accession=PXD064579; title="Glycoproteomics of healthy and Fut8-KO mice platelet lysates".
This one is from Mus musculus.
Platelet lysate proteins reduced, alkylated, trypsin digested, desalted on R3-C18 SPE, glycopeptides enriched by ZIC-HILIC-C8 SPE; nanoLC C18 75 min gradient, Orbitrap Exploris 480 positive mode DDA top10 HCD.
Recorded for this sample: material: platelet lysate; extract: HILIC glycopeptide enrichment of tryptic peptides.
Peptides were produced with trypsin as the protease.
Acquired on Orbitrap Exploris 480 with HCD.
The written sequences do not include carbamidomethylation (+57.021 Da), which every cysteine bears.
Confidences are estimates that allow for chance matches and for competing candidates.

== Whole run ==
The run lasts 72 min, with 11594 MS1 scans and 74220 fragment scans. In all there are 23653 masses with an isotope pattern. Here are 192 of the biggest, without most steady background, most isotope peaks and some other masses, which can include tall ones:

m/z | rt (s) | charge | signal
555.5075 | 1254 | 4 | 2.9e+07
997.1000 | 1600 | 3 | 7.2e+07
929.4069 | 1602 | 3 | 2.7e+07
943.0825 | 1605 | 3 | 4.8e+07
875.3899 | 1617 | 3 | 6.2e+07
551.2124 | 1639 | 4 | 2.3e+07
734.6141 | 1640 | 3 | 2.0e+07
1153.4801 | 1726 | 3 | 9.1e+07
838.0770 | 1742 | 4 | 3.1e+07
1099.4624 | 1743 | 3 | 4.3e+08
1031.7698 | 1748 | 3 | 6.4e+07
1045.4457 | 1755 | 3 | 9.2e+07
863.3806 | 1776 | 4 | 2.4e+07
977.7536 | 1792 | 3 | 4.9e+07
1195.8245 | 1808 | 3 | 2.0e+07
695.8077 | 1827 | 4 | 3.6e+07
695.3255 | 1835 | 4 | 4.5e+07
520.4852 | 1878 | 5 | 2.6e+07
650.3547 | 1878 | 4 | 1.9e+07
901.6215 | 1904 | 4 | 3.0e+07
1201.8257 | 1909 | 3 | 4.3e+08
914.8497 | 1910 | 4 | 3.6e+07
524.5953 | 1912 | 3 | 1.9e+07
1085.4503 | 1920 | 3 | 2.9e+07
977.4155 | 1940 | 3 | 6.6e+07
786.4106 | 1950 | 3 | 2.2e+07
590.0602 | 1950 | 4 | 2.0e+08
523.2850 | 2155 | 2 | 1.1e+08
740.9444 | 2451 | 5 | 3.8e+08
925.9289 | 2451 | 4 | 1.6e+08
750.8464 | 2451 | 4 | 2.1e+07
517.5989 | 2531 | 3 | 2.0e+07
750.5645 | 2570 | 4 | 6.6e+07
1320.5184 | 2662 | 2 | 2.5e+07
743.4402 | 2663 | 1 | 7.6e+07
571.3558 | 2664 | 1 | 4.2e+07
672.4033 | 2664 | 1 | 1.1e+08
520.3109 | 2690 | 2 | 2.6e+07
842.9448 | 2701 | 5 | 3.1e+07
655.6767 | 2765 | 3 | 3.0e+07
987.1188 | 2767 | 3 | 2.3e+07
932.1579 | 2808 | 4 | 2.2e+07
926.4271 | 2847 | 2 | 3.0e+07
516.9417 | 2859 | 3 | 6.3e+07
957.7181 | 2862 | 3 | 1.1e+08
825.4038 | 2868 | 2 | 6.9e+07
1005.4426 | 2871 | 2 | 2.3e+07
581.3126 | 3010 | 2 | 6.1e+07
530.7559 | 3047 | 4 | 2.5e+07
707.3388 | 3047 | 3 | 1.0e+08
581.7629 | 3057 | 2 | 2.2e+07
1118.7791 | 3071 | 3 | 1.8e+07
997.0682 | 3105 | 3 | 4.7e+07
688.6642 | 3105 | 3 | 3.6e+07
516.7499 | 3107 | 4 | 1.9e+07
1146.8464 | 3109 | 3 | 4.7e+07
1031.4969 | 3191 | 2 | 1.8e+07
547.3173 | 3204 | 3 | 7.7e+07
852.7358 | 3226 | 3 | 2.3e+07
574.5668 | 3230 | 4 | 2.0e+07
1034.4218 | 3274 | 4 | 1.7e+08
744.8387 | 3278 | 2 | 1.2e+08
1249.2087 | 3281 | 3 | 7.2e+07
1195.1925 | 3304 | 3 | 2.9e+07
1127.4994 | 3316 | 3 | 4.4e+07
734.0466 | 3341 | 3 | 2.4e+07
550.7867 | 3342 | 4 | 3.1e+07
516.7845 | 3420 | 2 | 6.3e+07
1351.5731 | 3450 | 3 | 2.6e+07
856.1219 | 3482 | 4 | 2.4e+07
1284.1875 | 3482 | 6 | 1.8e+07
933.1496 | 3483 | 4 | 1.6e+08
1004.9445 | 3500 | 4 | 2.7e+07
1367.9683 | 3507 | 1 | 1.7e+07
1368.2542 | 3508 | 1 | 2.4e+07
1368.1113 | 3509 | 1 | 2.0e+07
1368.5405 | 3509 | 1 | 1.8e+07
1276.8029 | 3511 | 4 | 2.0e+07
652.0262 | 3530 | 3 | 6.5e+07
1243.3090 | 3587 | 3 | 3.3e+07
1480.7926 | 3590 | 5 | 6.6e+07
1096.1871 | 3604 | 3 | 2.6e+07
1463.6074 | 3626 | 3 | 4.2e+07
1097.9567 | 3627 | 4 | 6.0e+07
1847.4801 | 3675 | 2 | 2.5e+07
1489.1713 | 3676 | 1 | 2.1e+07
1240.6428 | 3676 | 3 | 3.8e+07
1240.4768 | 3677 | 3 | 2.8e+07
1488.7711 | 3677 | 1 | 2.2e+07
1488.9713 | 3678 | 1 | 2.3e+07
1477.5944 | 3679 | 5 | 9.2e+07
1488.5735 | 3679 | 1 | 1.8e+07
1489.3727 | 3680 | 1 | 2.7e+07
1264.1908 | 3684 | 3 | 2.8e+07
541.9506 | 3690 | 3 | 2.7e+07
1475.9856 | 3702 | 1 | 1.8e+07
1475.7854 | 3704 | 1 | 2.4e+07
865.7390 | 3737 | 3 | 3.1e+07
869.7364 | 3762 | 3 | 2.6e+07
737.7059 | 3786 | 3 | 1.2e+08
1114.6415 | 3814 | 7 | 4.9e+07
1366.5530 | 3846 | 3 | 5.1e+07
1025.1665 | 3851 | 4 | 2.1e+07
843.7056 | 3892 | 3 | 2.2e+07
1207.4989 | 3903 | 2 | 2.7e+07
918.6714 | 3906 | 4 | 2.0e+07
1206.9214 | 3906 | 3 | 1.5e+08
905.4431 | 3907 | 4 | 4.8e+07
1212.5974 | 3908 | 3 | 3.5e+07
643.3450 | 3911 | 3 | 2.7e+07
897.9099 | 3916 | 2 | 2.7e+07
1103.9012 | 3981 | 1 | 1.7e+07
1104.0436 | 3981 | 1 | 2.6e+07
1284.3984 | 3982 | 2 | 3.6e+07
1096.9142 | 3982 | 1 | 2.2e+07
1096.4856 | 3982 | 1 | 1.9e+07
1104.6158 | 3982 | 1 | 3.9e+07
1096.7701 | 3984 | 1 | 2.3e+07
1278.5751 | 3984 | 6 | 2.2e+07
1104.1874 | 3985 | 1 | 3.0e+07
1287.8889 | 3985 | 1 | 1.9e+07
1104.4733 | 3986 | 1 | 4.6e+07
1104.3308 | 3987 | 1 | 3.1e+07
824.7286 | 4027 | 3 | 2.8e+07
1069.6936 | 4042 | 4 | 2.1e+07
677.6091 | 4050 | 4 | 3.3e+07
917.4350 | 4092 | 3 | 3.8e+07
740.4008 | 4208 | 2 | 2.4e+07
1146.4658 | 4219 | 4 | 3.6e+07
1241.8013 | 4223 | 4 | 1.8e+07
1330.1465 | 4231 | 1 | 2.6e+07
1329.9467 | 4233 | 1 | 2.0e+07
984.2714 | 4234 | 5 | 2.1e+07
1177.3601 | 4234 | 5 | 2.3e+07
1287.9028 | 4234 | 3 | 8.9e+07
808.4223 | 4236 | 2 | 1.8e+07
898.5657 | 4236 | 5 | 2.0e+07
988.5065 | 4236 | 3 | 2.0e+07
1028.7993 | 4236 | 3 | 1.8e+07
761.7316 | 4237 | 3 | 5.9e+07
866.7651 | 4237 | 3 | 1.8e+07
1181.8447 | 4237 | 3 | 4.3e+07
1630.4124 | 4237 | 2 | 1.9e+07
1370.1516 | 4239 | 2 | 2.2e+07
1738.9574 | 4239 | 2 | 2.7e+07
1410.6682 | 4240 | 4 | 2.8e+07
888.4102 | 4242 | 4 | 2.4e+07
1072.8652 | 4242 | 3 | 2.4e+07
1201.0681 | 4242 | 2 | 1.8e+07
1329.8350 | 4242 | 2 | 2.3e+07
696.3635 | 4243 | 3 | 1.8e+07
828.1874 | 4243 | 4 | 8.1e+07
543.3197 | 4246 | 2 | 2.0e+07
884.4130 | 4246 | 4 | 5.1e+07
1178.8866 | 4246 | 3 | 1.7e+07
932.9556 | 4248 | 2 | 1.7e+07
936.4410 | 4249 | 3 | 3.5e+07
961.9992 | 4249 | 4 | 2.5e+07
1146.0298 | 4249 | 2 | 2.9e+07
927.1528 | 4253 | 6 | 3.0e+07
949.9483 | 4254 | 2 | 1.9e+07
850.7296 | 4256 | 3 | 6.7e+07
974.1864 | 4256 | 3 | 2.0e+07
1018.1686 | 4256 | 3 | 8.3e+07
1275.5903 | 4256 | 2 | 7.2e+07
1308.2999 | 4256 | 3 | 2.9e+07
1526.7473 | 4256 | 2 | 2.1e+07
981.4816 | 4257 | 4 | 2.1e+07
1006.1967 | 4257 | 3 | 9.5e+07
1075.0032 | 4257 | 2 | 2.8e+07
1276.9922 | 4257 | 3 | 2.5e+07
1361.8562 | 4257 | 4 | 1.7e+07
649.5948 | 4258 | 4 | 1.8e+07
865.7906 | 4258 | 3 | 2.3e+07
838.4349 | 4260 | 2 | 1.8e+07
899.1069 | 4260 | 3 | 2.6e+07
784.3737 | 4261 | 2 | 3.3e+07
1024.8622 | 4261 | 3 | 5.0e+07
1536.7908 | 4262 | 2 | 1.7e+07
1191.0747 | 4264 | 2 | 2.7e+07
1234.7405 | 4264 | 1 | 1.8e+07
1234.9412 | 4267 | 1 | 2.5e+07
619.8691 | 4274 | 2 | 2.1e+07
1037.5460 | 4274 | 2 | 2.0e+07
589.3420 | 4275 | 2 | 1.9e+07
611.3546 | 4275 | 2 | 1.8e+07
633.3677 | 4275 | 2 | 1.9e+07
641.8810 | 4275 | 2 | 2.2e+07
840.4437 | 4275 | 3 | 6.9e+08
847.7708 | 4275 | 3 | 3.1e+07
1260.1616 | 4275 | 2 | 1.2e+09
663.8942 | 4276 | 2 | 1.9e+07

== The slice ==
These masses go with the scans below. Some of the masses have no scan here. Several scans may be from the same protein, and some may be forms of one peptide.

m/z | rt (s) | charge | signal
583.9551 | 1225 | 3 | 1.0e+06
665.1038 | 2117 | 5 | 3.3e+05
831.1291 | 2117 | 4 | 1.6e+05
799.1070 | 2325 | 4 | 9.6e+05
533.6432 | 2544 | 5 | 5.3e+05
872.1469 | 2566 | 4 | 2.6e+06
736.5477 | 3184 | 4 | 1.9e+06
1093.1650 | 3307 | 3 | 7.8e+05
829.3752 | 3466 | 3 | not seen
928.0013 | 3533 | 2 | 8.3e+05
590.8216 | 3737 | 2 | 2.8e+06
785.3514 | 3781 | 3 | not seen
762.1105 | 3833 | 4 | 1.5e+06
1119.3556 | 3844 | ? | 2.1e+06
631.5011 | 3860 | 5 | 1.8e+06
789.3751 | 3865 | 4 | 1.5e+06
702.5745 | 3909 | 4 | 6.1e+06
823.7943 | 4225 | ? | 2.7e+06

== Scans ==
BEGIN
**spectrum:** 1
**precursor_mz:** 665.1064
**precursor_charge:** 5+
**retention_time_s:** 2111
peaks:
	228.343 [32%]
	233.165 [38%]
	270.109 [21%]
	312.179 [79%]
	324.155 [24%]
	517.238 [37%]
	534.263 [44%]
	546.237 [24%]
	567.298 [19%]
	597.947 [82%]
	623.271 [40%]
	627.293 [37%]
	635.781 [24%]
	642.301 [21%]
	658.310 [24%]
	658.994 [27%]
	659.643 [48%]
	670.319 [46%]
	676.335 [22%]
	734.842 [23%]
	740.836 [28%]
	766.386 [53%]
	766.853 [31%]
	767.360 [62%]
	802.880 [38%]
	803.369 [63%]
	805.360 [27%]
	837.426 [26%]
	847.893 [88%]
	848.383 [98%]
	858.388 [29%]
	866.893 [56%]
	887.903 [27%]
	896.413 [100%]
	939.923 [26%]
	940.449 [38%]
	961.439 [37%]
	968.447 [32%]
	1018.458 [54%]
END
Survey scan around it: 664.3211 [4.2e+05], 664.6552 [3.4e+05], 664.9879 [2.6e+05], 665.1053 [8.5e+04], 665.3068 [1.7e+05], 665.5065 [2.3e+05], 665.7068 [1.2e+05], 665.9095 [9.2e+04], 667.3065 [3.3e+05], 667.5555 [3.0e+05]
Match: KGSFNPGDASGPEAAGSPPEEGGTSEAAPNKDHR
Confidence in the match: 0.90
Interpreted peaks:
270.109,internal PGD
312.179,y2
324.155,internal PPE
517.238,b5-NH3
534.263,b5
597.947,y17(3+)
658.310,b14(2+)
670.319,y13(2+)
734.842,y14(2+)
766.386,y6
803.369,b8
805.360,b18-H2O(2+)
837.426,y7
847.893,y16(2+)
887.903,y17-NH3(2+)
896.413,y17(2+)
939.923,y18(2+)
961.439,b10
968.447,y19(2+)
1018.458,b11

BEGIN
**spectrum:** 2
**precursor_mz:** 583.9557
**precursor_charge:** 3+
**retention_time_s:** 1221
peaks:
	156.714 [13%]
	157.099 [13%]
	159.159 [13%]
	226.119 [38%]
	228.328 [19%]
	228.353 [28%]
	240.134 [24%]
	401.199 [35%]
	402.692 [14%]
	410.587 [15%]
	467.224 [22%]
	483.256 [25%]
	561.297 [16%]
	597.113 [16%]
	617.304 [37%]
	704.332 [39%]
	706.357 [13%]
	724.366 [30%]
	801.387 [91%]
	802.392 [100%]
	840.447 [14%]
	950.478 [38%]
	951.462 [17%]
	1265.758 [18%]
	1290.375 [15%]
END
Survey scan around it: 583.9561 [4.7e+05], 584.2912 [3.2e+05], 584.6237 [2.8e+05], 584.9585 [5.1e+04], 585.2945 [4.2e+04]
Match: KEPQPSGPQPSGGAGGGGGK
Confidence in the match: 0.90
Interpreted peaks:
226.119,internal PQ
240.134,b2-H2O
401.199,y11(2+)
467.224,internal PQPSG
483.256,b4
617.304,y9
704.332,y10
706.357,b7-H2O
724.366,b7
801.387,y11
802.392,b19(2+)

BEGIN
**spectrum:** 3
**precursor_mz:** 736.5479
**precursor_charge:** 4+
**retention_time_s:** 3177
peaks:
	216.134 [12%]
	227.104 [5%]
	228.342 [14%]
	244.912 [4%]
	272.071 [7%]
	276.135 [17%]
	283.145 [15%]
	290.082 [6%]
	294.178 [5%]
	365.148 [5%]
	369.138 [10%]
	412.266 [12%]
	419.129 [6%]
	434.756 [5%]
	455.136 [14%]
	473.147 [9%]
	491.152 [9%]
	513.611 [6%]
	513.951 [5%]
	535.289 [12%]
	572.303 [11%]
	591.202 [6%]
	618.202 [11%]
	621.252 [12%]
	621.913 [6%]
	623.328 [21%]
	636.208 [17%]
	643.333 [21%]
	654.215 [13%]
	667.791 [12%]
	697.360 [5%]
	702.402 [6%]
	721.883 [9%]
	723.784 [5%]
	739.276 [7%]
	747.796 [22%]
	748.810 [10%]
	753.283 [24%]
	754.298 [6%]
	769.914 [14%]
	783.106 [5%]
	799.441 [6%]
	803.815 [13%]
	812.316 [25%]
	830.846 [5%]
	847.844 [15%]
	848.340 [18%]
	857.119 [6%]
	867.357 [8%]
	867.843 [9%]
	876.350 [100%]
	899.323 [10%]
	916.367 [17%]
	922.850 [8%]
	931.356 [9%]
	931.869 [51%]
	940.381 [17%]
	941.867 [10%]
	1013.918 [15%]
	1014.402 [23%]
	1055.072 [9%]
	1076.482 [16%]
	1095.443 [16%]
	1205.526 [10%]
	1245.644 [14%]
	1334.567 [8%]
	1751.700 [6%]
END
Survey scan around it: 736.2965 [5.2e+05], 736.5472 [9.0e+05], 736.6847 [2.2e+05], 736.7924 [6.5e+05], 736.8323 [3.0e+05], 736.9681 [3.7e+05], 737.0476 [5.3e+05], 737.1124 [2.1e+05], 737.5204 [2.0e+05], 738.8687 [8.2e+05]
Match: ECNSYVYFQGAECEECCLACHKK as its M+1 isotope
Confidence in the match: 0.99
Interpreted peaks:
272.071,b2-H2O
276.135,internal FQ
290.082,b2
365.148,internal NSY
412.266,y3
473.147,b4-H2O
491.152,b4
572.303,y4
636.208,b5-H2O
643.333,y5
654.215,b5
667.791,y10(2+)
739.276,y11-NH3(2+)
747.796,y11(2+)
753.283,b6
803.815,y12-NH3(2+)
812.316,y12(2+)
847.844,y13(2+)
848.340,y13(2+) 13C
867.357,y14-H2O(2+)
867.843,y14-NH3(2+)
876.350,y14(2+)
899.323,b7-NH3
916.367,b7
931.869,y15-NH3(2+)
940.381,y15(2+)
1013.918,y16(2+)
1076.482,y8
1095.443,y17(2+)
1205.526,y9
1334.567,y10
1751.700,y14

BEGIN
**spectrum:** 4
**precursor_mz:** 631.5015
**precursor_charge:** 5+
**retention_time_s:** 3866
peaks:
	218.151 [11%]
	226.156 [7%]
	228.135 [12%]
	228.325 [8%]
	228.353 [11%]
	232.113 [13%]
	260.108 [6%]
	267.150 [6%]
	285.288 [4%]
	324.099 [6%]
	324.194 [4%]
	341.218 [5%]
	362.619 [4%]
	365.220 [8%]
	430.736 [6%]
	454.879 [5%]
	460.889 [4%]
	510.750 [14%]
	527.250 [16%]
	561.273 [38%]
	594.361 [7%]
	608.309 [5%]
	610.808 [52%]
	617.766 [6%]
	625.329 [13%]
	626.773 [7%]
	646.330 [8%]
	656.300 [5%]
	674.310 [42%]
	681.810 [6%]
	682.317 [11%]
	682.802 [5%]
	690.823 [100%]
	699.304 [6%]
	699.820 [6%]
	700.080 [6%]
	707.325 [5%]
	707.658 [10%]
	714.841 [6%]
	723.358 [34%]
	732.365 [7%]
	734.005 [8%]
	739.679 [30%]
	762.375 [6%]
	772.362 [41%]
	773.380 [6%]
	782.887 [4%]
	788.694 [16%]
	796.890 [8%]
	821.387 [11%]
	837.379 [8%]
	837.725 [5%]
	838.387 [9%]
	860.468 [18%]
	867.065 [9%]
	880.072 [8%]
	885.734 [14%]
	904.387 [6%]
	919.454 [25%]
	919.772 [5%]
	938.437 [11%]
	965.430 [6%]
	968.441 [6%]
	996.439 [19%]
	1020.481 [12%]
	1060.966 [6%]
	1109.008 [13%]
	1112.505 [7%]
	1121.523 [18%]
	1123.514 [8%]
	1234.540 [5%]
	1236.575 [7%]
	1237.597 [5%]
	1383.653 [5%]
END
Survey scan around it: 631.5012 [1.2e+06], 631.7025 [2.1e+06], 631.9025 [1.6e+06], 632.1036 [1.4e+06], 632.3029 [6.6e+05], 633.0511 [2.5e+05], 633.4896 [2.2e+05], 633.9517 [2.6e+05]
Match: QVIGTGSFFPKGEDFYCVTCHETKFAK
Confidence in the match: 0.99
Interpreted peaks:
218.151,y2
226.156,internal PK
228.135,b2
232.113,internal CV-CO
260.108,internal CV
324.099,internal YC
324.194,b3-NH3
341.218,b3
365.220,y3
430.736,y7(2+)
460.889,y11(3+)
510.750,y8(2+)
527.250,internal PKGED
561.273,y9(2+)
594.361,y5
610.808,y10(2+)
625.329,b7-H2O
681.810,y11-H2O(2+)
682.317,y11-NH3(2+)
690.823,y11(2+)
707.325,y17(3+)
707.658,y17(3+) 13C
723.358,b14-H2O(2+)
732.365,b14(2+)
739.679,y18(3+)
772.362,y12(2+)
773.380,b8-NH3
788.694,y19(3+)
796.890,b15-H2O(2+)
837.379,y13-NH3(2+)
837.725,y20(3+)
860.468,y7
885.734,y22(3+)
919.454,b9-H2O
938.437,y24(3+)
996.439,y16(2+)
1020.481,y8
1109.008,y18(2+)
1121.523,y9

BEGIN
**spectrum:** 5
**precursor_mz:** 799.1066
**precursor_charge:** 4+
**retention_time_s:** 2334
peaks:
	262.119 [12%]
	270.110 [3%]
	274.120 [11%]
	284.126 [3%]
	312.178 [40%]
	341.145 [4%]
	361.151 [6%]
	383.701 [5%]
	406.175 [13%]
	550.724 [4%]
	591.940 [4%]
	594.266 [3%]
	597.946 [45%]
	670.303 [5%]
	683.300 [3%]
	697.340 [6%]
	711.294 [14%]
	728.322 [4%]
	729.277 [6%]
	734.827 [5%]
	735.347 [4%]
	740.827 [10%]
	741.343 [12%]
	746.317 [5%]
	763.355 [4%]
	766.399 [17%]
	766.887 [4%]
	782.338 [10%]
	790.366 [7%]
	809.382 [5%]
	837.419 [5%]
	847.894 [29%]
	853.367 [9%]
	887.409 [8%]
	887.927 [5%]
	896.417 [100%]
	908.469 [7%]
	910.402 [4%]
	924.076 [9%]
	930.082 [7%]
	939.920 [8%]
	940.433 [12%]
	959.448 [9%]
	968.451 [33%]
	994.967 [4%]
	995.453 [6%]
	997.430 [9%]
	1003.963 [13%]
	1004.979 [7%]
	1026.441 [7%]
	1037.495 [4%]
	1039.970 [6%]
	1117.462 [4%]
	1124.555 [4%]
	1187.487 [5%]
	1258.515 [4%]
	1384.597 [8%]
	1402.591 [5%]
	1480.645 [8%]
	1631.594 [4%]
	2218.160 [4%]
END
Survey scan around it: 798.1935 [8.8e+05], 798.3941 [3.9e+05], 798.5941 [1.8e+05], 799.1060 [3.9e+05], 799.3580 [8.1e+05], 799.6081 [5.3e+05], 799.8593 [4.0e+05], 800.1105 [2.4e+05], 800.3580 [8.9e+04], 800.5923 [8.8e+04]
Compared with scan 1, this peptide measures about 128.10 Da lighter. Shared peaks include that scan's y2, y6, y7, y16(2+), y17(2+), y17(3+), y18(2+) and y19(2+). Shifted by that mass: scan 1's b5 to 406.175 (b4 here).
Match: GSFNPGDASGPEAAGSPPEEGGTSEAAPNKDHR
Confidence in the match: 0.90
Interpreted peaks:
262.119,internal FN
270.110,internal PGD
274.120,b3-H2O
284.126,internal GPE
312.178,y2
341.145,internal PGDA
383.701,y6(2+)
406.175,b4
597.946,y17(3+)
729.277,b8-NH3
746.317,b8
766.399,y6
790.366,y15-H2O(2+)
837.419,y7
847.894,y16(2+)
887.409,y17-H2O(2+)
896.417,y17(2+)
908.469,y8
930.082,y29(3+)
939.920,y18(2+)
959.448,y19-H2O(2+)
968.451,y19(2+)
994.967,y20-H2O(2+)
995.453,y20-NH3(2+)
1003.963,y20(2+)
1037.495,y9
1124.555,y10
1187.487,b13
1258.515,b14
1384.597,b16-H2O
1402.591,b16

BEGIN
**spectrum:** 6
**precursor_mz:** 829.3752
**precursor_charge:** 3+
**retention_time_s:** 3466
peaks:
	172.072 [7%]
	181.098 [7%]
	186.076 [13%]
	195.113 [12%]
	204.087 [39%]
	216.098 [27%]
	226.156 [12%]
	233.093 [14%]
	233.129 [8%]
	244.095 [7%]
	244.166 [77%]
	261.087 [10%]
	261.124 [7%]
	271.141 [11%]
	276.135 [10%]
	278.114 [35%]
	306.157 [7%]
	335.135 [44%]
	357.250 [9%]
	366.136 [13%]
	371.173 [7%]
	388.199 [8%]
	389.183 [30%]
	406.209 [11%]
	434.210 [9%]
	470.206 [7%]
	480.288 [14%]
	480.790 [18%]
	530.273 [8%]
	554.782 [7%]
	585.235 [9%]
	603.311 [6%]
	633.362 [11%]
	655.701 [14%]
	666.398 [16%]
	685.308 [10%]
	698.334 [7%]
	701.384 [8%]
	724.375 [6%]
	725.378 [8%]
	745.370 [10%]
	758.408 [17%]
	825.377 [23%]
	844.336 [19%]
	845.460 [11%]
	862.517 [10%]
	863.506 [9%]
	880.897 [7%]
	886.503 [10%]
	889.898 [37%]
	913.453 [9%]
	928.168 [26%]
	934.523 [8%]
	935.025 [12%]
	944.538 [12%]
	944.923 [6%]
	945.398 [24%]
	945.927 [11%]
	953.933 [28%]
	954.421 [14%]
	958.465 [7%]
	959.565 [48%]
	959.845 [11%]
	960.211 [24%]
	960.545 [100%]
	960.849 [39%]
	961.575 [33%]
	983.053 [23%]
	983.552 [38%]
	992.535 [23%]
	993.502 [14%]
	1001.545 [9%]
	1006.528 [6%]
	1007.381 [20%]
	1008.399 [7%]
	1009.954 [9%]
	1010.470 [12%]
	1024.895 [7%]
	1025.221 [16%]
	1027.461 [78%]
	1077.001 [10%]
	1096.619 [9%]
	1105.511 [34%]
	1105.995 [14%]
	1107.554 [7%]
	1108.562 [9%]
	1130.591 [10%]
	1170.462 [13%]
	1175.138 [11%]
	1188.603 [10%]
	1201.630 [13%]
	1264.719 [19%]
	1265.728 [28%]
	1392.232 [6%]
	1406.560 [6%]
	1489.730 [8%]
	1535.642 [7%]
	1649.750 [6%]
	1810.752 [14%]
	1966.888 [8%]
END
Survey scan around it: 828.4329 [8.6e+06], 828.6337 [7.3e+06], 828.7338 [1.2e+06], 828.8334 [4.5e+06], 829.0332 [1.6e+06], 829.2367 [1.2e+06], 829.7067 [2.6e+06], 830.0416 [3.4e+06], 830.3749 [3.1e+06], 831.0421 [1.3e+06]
Match: LAGQRFTAVEDQYYCVDCYK
Confidence in the match: 0.90
Interpreted peaks:
470.206,y3
585.235,y4
844.336,y6
845.460,b8
944.538,b9
1170.462,y8
1188.603,b11
Probably co-isolated: YNGVFQECCQAEDKGACLLPK, charge 3, m/z 829.71; its peaks: y2 244.166, b2 278.114, b3 335.135, y3 357.250, y9 1001.545, y10 1130.591, y11 1201.630, y14 1649.750

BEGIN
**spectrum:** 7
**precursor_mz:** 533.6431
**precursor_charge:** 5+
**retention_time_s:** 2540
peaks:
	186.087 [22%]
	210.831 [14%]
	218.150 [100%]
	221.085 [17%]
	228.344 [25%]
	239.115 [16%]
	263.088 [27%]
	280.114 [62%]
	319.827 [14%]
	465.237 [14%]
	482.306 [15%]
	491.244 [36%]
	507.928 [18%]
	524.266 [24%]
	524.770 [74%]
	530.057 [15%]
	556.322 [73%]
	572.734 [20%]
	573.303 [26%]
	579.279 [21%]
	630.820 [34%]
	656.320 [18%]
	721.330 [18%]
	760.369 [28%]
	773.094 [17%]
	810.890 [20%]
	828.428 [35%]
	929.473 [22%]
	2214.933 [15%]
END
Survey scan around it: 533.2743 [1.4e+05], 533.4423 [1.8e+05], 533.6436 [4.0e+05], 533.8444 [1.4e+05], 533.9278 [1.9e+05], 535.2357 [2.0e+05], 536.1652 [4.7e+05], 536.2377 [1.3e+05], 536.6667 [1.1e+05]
Match: CFDKFCANTCVDCRKPISADAK as its M+1 isotope
Confidence in the match: 0.90
Interpreted peaks:
218.150,y2
280.114,a2
491.244,y5
572.734,b9(2+)
573.303,y10(2+)
630.820,y11(2+)
760.369,y13(2+)
810.890,y14(2+)

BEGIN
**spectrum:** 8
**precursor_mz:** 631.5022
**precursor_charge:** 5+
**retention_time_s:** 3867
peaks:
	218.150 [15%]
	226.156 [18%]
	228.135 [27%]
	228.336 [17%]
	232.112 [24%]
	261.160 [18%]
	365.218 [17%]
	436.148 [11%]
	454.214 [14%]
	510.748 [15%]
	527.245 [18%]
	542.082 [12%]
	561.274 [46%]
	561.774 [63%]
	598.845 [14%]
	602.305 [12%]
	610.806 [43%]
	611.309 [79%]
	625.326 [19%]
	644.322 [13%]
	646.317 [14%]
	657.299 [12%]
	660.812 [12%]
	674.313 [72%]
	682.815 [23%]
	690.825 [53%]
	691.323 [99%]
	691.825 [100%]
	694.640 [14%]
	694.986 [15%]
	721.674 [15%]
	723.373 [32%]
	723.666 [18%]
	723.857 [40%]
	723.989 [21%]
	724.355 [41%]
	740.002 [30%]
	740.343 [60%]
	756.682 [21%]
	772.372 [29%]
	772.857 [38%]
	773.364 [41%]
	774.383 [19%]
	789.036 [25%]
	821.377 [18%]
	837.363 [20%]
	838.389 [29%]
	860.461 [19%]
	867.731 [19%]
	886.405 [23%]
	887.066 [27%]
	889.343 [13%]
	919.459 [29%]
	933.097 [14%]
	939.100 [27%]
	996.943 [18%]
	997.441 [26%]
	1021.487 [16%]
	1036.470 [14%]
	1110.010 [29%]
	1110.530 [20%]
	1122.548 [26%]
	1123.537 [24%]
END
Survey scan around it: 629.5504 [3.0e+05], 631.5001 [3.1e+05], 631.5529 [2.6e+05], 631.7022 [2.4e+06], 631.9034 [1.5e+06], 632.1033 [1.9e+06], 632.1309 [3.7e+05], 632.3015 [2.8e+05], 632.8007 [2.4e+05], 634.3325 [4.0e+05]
The same precursor as scan 4 and at about the same time. The peaks in common include scan 4's b2, y2, y3, y7, y8(2+), y9(2+), y10(2+) and y11(2+).
Match: QVIGTGSFFPKGEDFYCVTCHETKFAK
Confidence in the match: 0.90
Interpreted peaks:
218.150,y2
228.135,b2
365.218,y3
510.748,y8(2+)
527.245,internal PKGED
561.274,y9(2+)
561.774,y9(2+) 13C
610.806,y10(2+)
625.326,b7-H2O
674.313,internal PKGEDF
690.825,y11(2+)
723.857,b14-NH3(2+)
724.355,b14-NH3(2+) 13C
837.363,y13-NH3(2+)
860.461,y7
919.459,b9-H2O

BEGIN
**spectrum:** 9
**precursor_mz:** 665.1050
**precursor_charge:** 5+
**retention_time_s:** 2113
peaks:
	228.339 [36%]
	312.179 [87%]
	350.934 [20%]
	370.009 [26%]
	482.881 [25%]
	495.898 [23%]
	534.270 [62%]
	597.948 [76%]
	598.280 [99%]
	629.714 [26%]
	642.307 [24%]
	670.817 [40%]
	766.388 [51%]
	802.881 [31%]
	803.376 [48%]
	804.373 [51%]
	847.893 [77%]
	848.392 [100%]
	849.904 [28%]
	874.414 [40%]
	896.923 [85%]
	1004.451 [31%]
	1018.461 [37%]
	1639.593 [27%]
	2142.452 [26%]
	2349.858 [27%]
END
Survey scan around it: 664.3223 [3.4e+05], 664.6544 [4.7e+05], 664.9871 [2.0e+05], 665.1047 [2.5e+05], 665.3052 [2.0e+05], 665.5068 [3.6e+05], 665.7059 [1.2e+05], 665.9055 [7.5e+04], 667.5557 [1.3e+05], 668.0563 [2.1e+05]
Same precursor as scan 1 and at about the same time. Shared peaks include that scan's b5, b8, b11, y2, y16(2+) and y17(3+).
Match: KGSFNPGDASGPEAAGSPPEEGGTSEAAPNKDHR
Confidence in the match: 0.60
Interpreted peaks:
312.179,y2
534.270,b5
597.948,y17(3+)
598.280,y17(3+) 13C
803.376,b8
847.893,y16(2+)
848.392,y16(2+) 13C
874.414,b9
1018.461,b11

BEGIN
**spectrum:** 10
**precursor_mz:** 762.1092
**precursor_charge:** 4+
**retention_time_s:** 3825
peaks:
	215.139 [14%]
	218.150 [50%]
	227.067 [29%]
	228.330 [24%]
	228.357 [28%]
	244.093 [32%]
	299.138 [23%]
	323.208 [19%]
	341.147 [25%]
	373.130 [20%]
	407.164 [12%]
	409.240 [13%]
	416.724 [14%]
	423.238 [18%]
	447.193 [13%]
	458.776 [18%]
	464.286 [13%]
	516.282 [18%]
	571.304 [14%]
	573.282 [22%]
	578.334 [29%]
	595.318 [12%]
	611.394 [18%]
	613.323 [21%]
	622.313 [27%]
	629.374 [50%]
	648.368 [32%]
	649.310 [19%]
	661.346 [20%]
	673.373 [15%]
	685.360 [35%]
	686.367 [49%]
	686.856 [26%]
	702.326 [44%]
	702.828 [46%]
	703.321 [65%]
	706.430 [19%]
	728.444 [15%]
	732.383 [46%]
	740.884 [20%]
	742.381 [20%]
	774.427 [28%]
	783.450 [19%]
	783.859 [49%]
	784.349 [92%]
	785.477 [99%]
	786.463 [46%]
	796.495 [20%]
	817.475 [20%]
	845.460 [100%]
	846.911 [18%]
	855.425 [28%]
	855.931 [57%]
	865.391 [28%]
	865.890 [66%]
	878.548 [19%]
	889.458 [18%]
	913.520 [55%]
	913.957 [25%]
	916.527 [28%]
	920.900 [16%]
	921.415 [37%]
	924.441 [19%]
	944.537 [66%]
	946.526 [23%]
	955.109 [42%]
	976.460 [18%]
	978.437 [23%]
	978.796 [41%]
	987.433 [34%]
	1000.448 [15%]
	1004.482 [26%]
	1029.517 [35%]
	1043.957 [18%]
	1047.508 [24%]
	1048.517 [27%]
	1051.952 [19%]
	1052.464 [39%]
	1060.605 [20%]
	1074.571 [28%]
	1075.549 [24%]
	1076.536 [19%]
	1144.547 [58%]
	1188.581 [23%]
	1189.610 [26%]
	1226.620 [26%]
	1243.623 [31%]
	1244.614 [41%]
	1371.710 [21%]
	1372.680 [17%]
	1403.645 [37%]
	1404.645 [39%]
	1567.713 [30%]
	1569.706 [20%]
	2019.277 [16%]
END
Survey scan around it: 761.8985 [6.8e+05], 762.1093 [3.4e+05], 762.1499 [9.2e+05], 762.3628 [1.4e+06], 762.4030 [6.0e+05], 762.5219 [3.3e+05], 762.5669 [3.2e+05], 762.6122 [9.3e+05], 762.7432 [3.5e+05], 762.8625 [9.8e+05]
Relative to scan 6, the neutral mass is about 559.30 Da heavier. The peaks in common include that scan's b8, b9 and b11. Shifted by that mass: scan 6's y3 to 1029.517 (y8 here), y4 to 1144.547 (y9 here), y6 to 1403.645 (y11 here).
Match: LAGQRFTAVEDQYYCVDCYKNFVAK
Confidence in the match: 0.99
Interpreted peaks:
218.150,y2
423.238,b8(2+)
464.286,y4
578.334,y5
622.313,y10(2+)
673.373,b6
702.326,y11(2+)
702.828,y11(2+) 13C
706.430,y6
774.427,b7
783.859,y12(2+)
817.475,a8
845.460,b8
865.391,y13(2+)
920.900,y14-NH3(2+)
944.537,b9
978.437,y15-NH3(2+)
1000.448,b17-NH3(2+)
1029.517,y8
1144.547,y9
1188.581,b11
1243.623,y10
1403.645,y11
1404.645,y11 13C

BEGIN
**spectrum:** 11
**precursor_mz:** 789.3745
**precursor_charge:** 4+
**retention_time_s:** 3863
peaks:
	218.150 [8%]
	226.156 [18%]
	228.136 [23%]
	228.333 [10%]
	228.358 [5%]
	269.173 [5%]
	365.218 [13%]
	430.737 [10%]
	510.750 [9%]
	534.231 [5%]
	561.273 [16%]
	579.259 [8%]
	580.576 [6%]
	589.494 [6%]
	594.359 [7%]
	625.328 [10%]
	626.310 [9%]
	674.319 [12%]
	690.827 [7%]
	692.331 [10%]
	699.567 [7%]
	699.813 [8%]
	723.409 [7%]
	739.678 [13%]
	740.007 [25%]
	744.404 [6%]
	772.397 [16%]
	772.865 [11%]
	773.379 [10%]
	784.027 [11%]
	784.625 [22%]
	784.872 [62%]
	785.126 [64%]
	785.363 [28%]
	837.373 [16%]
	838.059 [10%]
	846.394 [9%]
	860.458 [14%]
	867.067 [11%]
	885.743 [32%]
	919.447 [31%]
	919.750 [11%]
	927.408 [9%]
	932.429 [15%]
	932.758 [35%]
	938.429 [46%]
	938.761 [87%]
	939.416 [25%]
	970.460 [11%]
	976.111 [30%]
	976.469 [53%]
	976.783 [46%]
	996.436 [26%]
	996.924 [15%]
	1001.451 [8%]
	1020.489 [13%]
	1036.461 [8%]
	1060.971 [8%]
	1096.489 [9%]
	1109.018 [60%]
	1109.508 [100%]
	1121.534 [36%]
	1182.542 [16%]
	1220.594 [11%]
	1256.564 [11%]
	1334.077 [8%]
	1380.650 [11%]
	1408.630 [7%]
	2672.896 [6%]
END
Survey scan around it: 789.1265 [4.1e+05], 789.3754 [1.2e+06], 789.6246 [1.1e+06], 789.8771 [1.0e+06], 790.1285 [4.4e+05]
Match: QVIGTGSFFPKGEDFYCVTCHETKFAK as its M+1 isotope
Confidence in the match: 0.99
Interpreted peaks:
218.150,y2
226.156,internal PK
228.136,b2
365.218,y3
430.737,y7(2+)
510.750,y8(2+)
561.273,y9(2+)
594.359,y5
625.328,b7-H2O
626.310,b7-NH3
674.319,internal PKGEDF
690.827,y11(2+)
723.409,y6
739.678,y18(3+)
740.007,y18(3+) 13C
772.397,b8-H2O
773.379,b8-NH3
784.625,parent-H2O(4+)
784.872,parent-NH3(4+)
785.126,parent-NH3(4+) 13C
837.373,y13-NH3(2+)
860.458,y7
885.743,y22(3+)
938.429,y24(3+)
938.761,y24(3+) 13C
976.111,y25(3+)
996.436,y16(2+)
1020.489,y8
1109.018,y18(2+)
1121.534,y9
1182.542,y19(2+)
1220.594,y10
1380.650,y11

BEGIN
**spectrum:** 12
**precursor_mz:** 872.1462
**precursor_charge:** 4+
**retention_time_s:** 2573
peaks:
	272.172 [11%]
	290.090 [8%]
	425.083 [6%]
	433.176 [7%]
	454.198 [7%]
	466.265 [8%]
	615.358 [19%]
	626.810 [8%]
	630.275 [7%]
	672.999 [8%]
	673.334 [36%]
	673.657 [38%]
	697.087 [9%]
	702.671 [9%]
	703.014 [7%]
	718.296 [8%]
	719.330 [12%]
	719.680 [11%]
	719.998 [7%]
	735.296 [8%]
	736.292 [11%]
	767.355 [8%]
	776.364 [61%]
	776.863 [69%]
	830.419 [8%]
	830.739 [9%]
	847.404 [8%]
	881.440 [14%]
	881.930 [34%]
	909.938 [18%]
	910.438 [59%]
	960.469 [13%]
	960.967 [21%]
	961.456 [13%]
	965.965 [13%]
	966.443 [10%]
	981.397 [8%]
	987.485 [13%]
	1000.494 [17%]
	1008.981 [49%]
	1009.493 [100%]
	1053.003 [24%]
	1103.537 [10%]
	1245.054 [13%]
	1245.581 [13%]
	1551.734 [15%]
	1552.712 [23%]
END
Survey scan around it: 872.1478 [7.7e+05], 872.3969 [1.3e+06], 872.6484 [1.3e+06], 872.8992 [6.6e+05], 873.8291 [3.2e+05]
Match: TDSFSNTASSPDATSPTGPLPSDQHQEDSGKAPR
Confidence in the match: 0.90
Interpreted peaks:
272.172,y2
433.176,b4-H2O
466.265,internal PTGPL
615.358,y6
626.810,y11(2+)
672.999,y19(3+)
719.330,y13-NH3(2+)
735.296,b7-H2O
736.292,b7-NH3
767.355,y14-H2O(2+)
776.364,y14(2+)
776.863,y14(2+) 13C
881.440,y16(2+)
909.938,y17(2+)
960.469,y18(2+)
960.967,y18(2+) 13C
981.397,b10-NH3
987.485,y9
1000.494,y19-NH3(2+)
1008.981,y19(2+)
1551.734,y14

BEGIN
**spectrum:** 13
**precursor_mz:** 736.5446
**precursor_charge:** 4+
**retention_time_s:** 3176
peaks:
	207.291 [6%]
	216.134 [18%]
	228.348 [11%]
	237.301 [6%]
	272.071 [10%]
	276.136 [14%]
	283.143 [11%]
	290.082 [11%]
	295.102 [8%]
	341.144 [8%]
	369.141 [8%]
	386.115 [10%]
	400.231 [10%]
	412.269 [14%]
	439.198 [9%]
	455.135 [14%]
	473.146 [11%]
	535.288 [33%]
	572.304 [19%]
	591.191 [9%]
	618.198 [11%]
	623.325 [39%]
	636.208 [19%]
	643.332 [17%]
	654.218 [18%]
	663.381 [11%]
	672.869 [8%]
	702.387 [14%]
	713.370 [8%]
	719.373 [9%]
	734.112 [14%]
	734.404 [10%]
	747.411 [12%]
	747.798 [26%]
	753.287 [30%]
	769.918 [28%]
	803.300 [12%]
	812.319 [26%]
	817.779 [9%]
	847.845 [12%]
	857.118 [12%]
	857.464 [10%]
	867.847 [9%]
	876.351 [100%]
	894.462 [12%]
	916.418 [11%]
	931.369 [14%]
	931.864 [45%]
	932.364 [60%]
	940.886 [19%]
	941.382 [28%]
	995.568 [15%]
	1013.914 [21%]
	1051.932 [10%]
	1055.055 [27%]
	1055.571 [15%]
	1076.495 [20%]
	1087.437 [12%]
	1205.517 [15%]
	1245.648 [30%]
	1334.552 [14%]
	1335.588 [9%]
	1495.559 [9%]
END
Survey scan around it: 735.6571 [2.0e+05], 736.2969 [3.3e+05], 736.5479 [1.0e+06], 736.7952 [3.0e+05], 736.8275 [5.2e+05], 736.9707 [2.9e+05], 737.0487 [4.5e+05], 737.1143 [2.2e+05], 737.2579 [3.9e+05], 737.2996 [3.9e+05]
Match: ECNSYVYFQGAECEECCLACHKK as its M+1 isotope
Confidence in the match: 0.90
Alternative assignments: ECNSYVYFQ(deam)GAECEECCLACHKK (0.05)
Interpreted peaks for the first candidate:
272.071,b2-H2O
276.136,internal FQ
290.082,b2
386.115,b3-H2O
412.269,y3
439.198,internal YFQ
473.146,b4-H2O
572.304,y4
636.208,b5-H2O
643.332,y5
654.218,b5
747.798,y11(2+)
753.287,b6
812.319,y12(2+)
847.845,y13(2+)
867.847,y14-NH3(2+)
876.351,y14(2+)
931.369,y15-H2O(2+)
931.864,y15-NH3(2+)
932.364,y15-NH3(2+) 13C
1013.914,y16(2+)
1076.495,y8
1205.517,y9
1334.552,y10

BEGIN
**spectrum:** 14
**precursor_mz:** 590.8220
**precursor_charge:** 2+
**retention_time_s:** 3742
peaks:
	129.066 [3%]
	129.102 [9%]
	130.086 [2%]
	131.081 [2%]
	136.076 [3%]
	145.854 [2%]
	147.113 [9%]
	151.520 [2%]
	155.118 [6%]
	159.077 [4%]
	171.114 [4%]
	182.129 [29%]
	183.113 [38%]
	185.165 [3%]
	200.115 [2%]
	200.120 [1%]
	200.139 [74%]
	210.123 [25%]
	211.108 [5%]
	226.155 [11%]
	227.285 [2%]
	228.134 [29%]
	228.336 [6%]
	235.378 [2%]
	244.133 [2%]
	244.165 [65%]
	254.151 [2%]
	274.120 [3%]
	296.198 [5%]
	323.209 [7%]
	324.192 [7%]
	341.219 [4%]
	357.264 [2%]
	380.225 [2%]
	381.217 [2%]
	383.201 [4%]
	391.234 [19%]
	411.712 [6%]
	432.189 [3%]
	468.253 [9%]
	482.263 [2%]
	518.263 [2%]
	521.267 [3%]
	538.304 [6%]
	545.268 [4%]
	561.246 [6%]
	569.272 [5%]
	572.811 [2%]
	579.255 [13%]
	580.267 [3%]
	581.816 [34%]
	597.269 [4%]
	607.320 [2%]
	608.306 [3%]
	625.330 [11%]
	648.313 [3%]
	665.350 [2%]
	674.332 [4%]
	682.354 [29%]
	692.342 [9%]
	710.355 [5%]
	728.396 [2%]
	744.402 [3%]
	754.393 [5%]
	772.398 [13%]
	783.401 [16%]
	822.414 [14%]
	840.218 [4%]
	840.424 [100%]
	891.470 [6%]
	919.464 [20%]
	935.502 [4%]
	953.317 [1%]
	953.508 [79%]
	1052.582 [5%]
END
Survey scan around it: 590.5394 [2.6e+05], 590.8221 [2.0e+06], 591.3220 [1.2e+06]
Match: QVIGTGSFFPK
Confidence in the match: 0.99
Interpreted peaks:
129.102,y1-H2O
130.086,y1-NH3
131.081,internal GT-CO
147.113,y1
159.077,internal GT
171.114,internal IG
200.139,a2
210.123,b2-H2O
211.108,b2-NH3
226.155,y2-H2O
228.134,b2
244.165,y2
323.209,b3-H2O
324.192,b3-NH3
341.219,b3
380.225,b4-H2O
381.217,b4-NH3
383.201,y7-H2O(2+)
391.234,y3
411.712,y8-H2O(2+)
468.253,y9-H2O(2+)
482.263,b5-NH3
538.304,y4
581.816,parent-H2O(2+)
607.320,y5-H2O
608.306,y5-NH3
625.330,y5
682.354,y6
772.398,b8-H2O
783.401,y7
822.414,y8-H2O
840.424,y8
919.464,b9-H2O
935.502,y9-H2O
953.508,y9
1052.582,y10

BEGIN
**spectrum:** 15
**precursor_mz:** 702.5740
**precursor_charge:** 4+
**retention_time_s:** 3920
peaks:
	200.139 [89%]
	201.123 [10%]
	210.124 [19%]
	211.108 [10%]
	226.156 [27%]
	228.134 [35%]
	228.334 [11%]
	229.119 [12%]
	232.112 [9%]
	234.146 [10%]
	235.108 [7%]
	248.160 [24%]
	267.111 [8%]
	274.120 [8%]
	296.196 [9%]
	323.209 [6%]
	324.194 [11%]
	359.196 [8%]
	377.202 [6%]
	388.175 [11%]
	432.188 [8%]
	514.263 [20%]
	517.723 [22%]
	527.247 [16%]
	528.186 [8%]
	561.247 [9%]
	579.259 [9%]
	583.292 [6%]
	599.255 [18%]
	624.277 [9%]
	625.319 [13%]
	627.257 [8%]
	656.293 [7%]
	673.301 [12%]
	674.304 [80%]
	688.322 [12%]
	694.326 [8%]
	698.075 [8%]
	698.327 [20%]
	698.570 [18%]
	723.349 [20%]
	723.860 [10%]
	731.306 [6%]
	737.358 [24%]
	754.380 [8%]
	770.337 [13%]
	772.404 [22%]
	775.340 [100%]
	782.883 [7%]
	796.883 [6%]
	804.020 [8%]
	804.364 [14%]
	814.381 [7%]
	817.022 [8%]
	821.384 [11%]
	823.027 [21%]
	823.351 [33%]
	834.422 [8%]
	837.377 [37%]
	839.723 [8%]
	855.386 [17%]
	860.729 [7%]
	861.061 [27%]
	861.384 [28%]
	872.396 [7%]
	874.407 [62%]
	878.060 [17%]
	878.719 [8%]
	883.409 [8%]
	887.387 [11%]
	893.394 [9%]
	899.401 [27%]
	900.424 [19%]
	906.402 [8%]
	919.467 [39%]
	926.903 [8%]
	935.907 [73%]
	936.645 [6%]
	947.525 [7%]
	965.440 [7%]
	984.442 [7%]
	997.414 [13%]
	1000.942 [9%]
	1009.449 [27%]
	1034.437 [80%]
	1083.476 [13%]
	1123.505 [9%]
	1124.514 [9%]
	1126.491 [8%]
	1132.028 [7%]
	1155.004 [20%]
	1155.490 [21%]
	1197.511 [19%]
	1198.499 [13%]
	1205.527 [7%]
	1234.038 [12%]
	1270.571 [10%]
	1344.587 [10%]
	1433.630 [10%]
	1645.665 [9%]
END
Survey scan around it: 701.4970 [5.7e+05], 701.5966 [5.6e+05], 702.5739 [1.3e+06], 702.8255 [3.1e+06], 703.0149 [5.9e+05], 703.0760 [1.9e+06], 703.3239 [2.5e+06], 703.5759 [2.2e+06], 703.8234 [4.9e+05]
Compared with scan 4, the neutral mass is about 346.20 Da lighter. Shared peaks include that scan's b2. Moved by the same mass, divided by the ion's charge: scan 4's y5 to 248.160 (y2 here), y7 to 514.263 (y4 here), y9(2+) to 388.175 (y6(2+) here), y11(2+) to 517.723 (y8(2+) here), y12(2+) to 599.255 (y9(2+) here).
Match: QVIGTGSFFPKGEDFYCVTCHETK
Confidence in the match: 0.99
Interpreted peaks:
200.139,a2
201.123,internal VT
210.124,b2-H2O
211.108,b2-NH3
226.156,internal PK
228.134,b2
235.108,internal SF
248.160,y2
267.111,internal HE
323.209,b3-H2O
324.194,b3-NH3
359.196,y3-H2O
377.202,y3
388.175,y6(2+)
514.263,y4
517.723,y8(2+)
527.247,internal PKGED
528.186,internal TCHE
599.255,y9(2+)
624.277,y15(3+)
673.301,y16(3+)
698.075,parent-H2O(4+)
698.327,parent-NH3(4+)
723.349,b14-H2O(2+)
770.337,y19(3+)
772.404,b8-H2O
775.340,y6
796.883,b15-H2O(2+)
804.020,y20(3+)
823.027,y21(3+)
860.729,y22(3+)
874.407,y7
887.387,y14(2+)
919.467,b9-H2O
926.903,y15-H2O(2+)
935.907,y15(2+)
1000.942,y16-NH3(2+)
1009.449,y16(2+)
1034.437,y8
1126.491,y18(2+)
1155.004,y19(2+)
1197.511,y9
1205.527,y20(2+)
1234.038,y21(2+)
1344.587,y10
1645.665,y13

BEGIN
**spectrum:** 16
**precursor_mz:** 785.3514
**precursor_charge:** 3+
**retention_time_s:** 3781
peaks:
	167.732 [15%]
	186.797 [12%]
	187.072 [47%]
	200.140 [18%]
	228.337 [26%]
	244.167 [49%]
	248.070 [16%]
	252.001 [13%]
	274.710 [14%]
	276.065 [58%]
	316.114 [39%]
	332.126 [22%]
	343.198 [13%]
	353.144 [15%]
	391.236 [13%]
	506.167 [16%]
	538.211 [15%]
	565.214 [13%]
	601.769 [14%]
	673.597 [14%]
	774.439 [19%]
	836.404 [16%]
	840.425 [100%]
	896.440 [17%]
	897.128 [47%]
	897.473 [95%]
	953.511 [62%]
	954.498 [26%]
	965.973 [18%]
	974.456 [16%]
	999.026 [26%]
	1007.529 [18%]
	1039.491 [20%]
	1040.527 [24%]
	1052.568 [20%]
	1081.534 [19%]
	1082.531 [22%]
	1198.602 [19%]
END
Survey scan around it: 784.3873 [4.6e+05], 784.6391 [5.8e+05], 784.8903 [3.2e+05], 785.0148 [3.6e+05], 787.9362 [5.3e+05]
Match: DCFTCSNCKQVIGTGSFFPK as its M+1 isotope
Confidence in the match: 0.90
Interpreted peaks:
244.167,y2
248.070,a2
276.065,b2
391.236,y3
506.167,b4-H2O
840.425,y8
953.511,y9
965.973,y17(2+)
1039.491,y18(2+)
1052.568,y10

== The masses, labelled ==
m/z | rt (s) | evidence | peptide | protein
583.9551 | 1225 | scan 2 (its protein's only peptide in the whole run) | KEPQPSGPQPSGGAGGGGGK | Afg3l2 (rests on one peptide)
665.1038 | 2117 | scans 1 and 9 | KGSFNPGDASGPEAAGSPPEEGGTSEAAPNKDHR | Arhgap45
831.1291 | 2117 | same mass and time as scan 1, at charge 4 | KGSFNPGDASGPEAAGSPPEEGGTSEAAPNKDHR | Arhgap45
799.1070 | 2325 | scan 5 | GSFNPGDASGPEAAGSPPEEGGTSEAAPNKDHR | Arhgap45
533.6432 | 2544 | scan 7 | CFDKFCANTCVDCRKPISADAK as its M+1 isotope | Fhl1
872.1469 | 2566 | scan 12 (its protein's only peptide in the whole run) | TDSFSNTASSPDATSPTGPLPSDQHQEDSGKAPR | Arhgap25 (rests on one peptide)
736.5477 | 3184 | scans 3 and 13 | ECNSYVYFQGAECEECCLACHKK as its M+1 isotope | Arhgap45
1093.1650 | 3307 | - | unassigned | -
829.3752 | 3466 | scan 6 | LAGQRFTAVEDQYYCVDCYK | Fhl1
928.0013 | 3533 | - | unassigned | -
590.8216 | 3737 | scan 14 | QVIGTGSFFPK | Fhl1
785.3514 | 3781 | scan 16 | DCFTCSNCKQVIGTGSFFPK as its M+1 isotope | Fhl1
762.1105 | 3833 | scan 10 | LAGQRFTAVEDQYYCVDCYKNFVAK | Fhl1
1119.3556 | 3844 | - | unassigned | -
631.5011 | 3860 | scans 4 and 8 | QVIGTGSFFPKGEDFYCVTCHETKFAK | Fhl1
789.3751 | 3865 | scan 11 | QVIGTGSFFPKGEDFYCVTCHETKFAK as its M+1 isotope | Fhl1
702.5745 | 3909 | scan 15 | QVIGTGSFFPKGEDFYCVTCHETK | Fhl1
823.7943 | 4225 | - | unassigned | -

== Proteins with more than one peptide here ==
- Scans 1, 3, 5 and 13: 3 peptides of Rho GTPase-activating protein 45 (Arhgap45, Q3TBD2). These scans cover residues 575-608 and 713-735 of its 1116 residues. Scan 9 may belong here too.
- Scans 4, 6, 7, 8, 10, 11, 14, 15 and 16: 7 peptides of Four and a half LIM domains protein 1 (Fhl1, P97447). These scans cover residues 31-52, 125-160 and 195-219 of its 280 residues.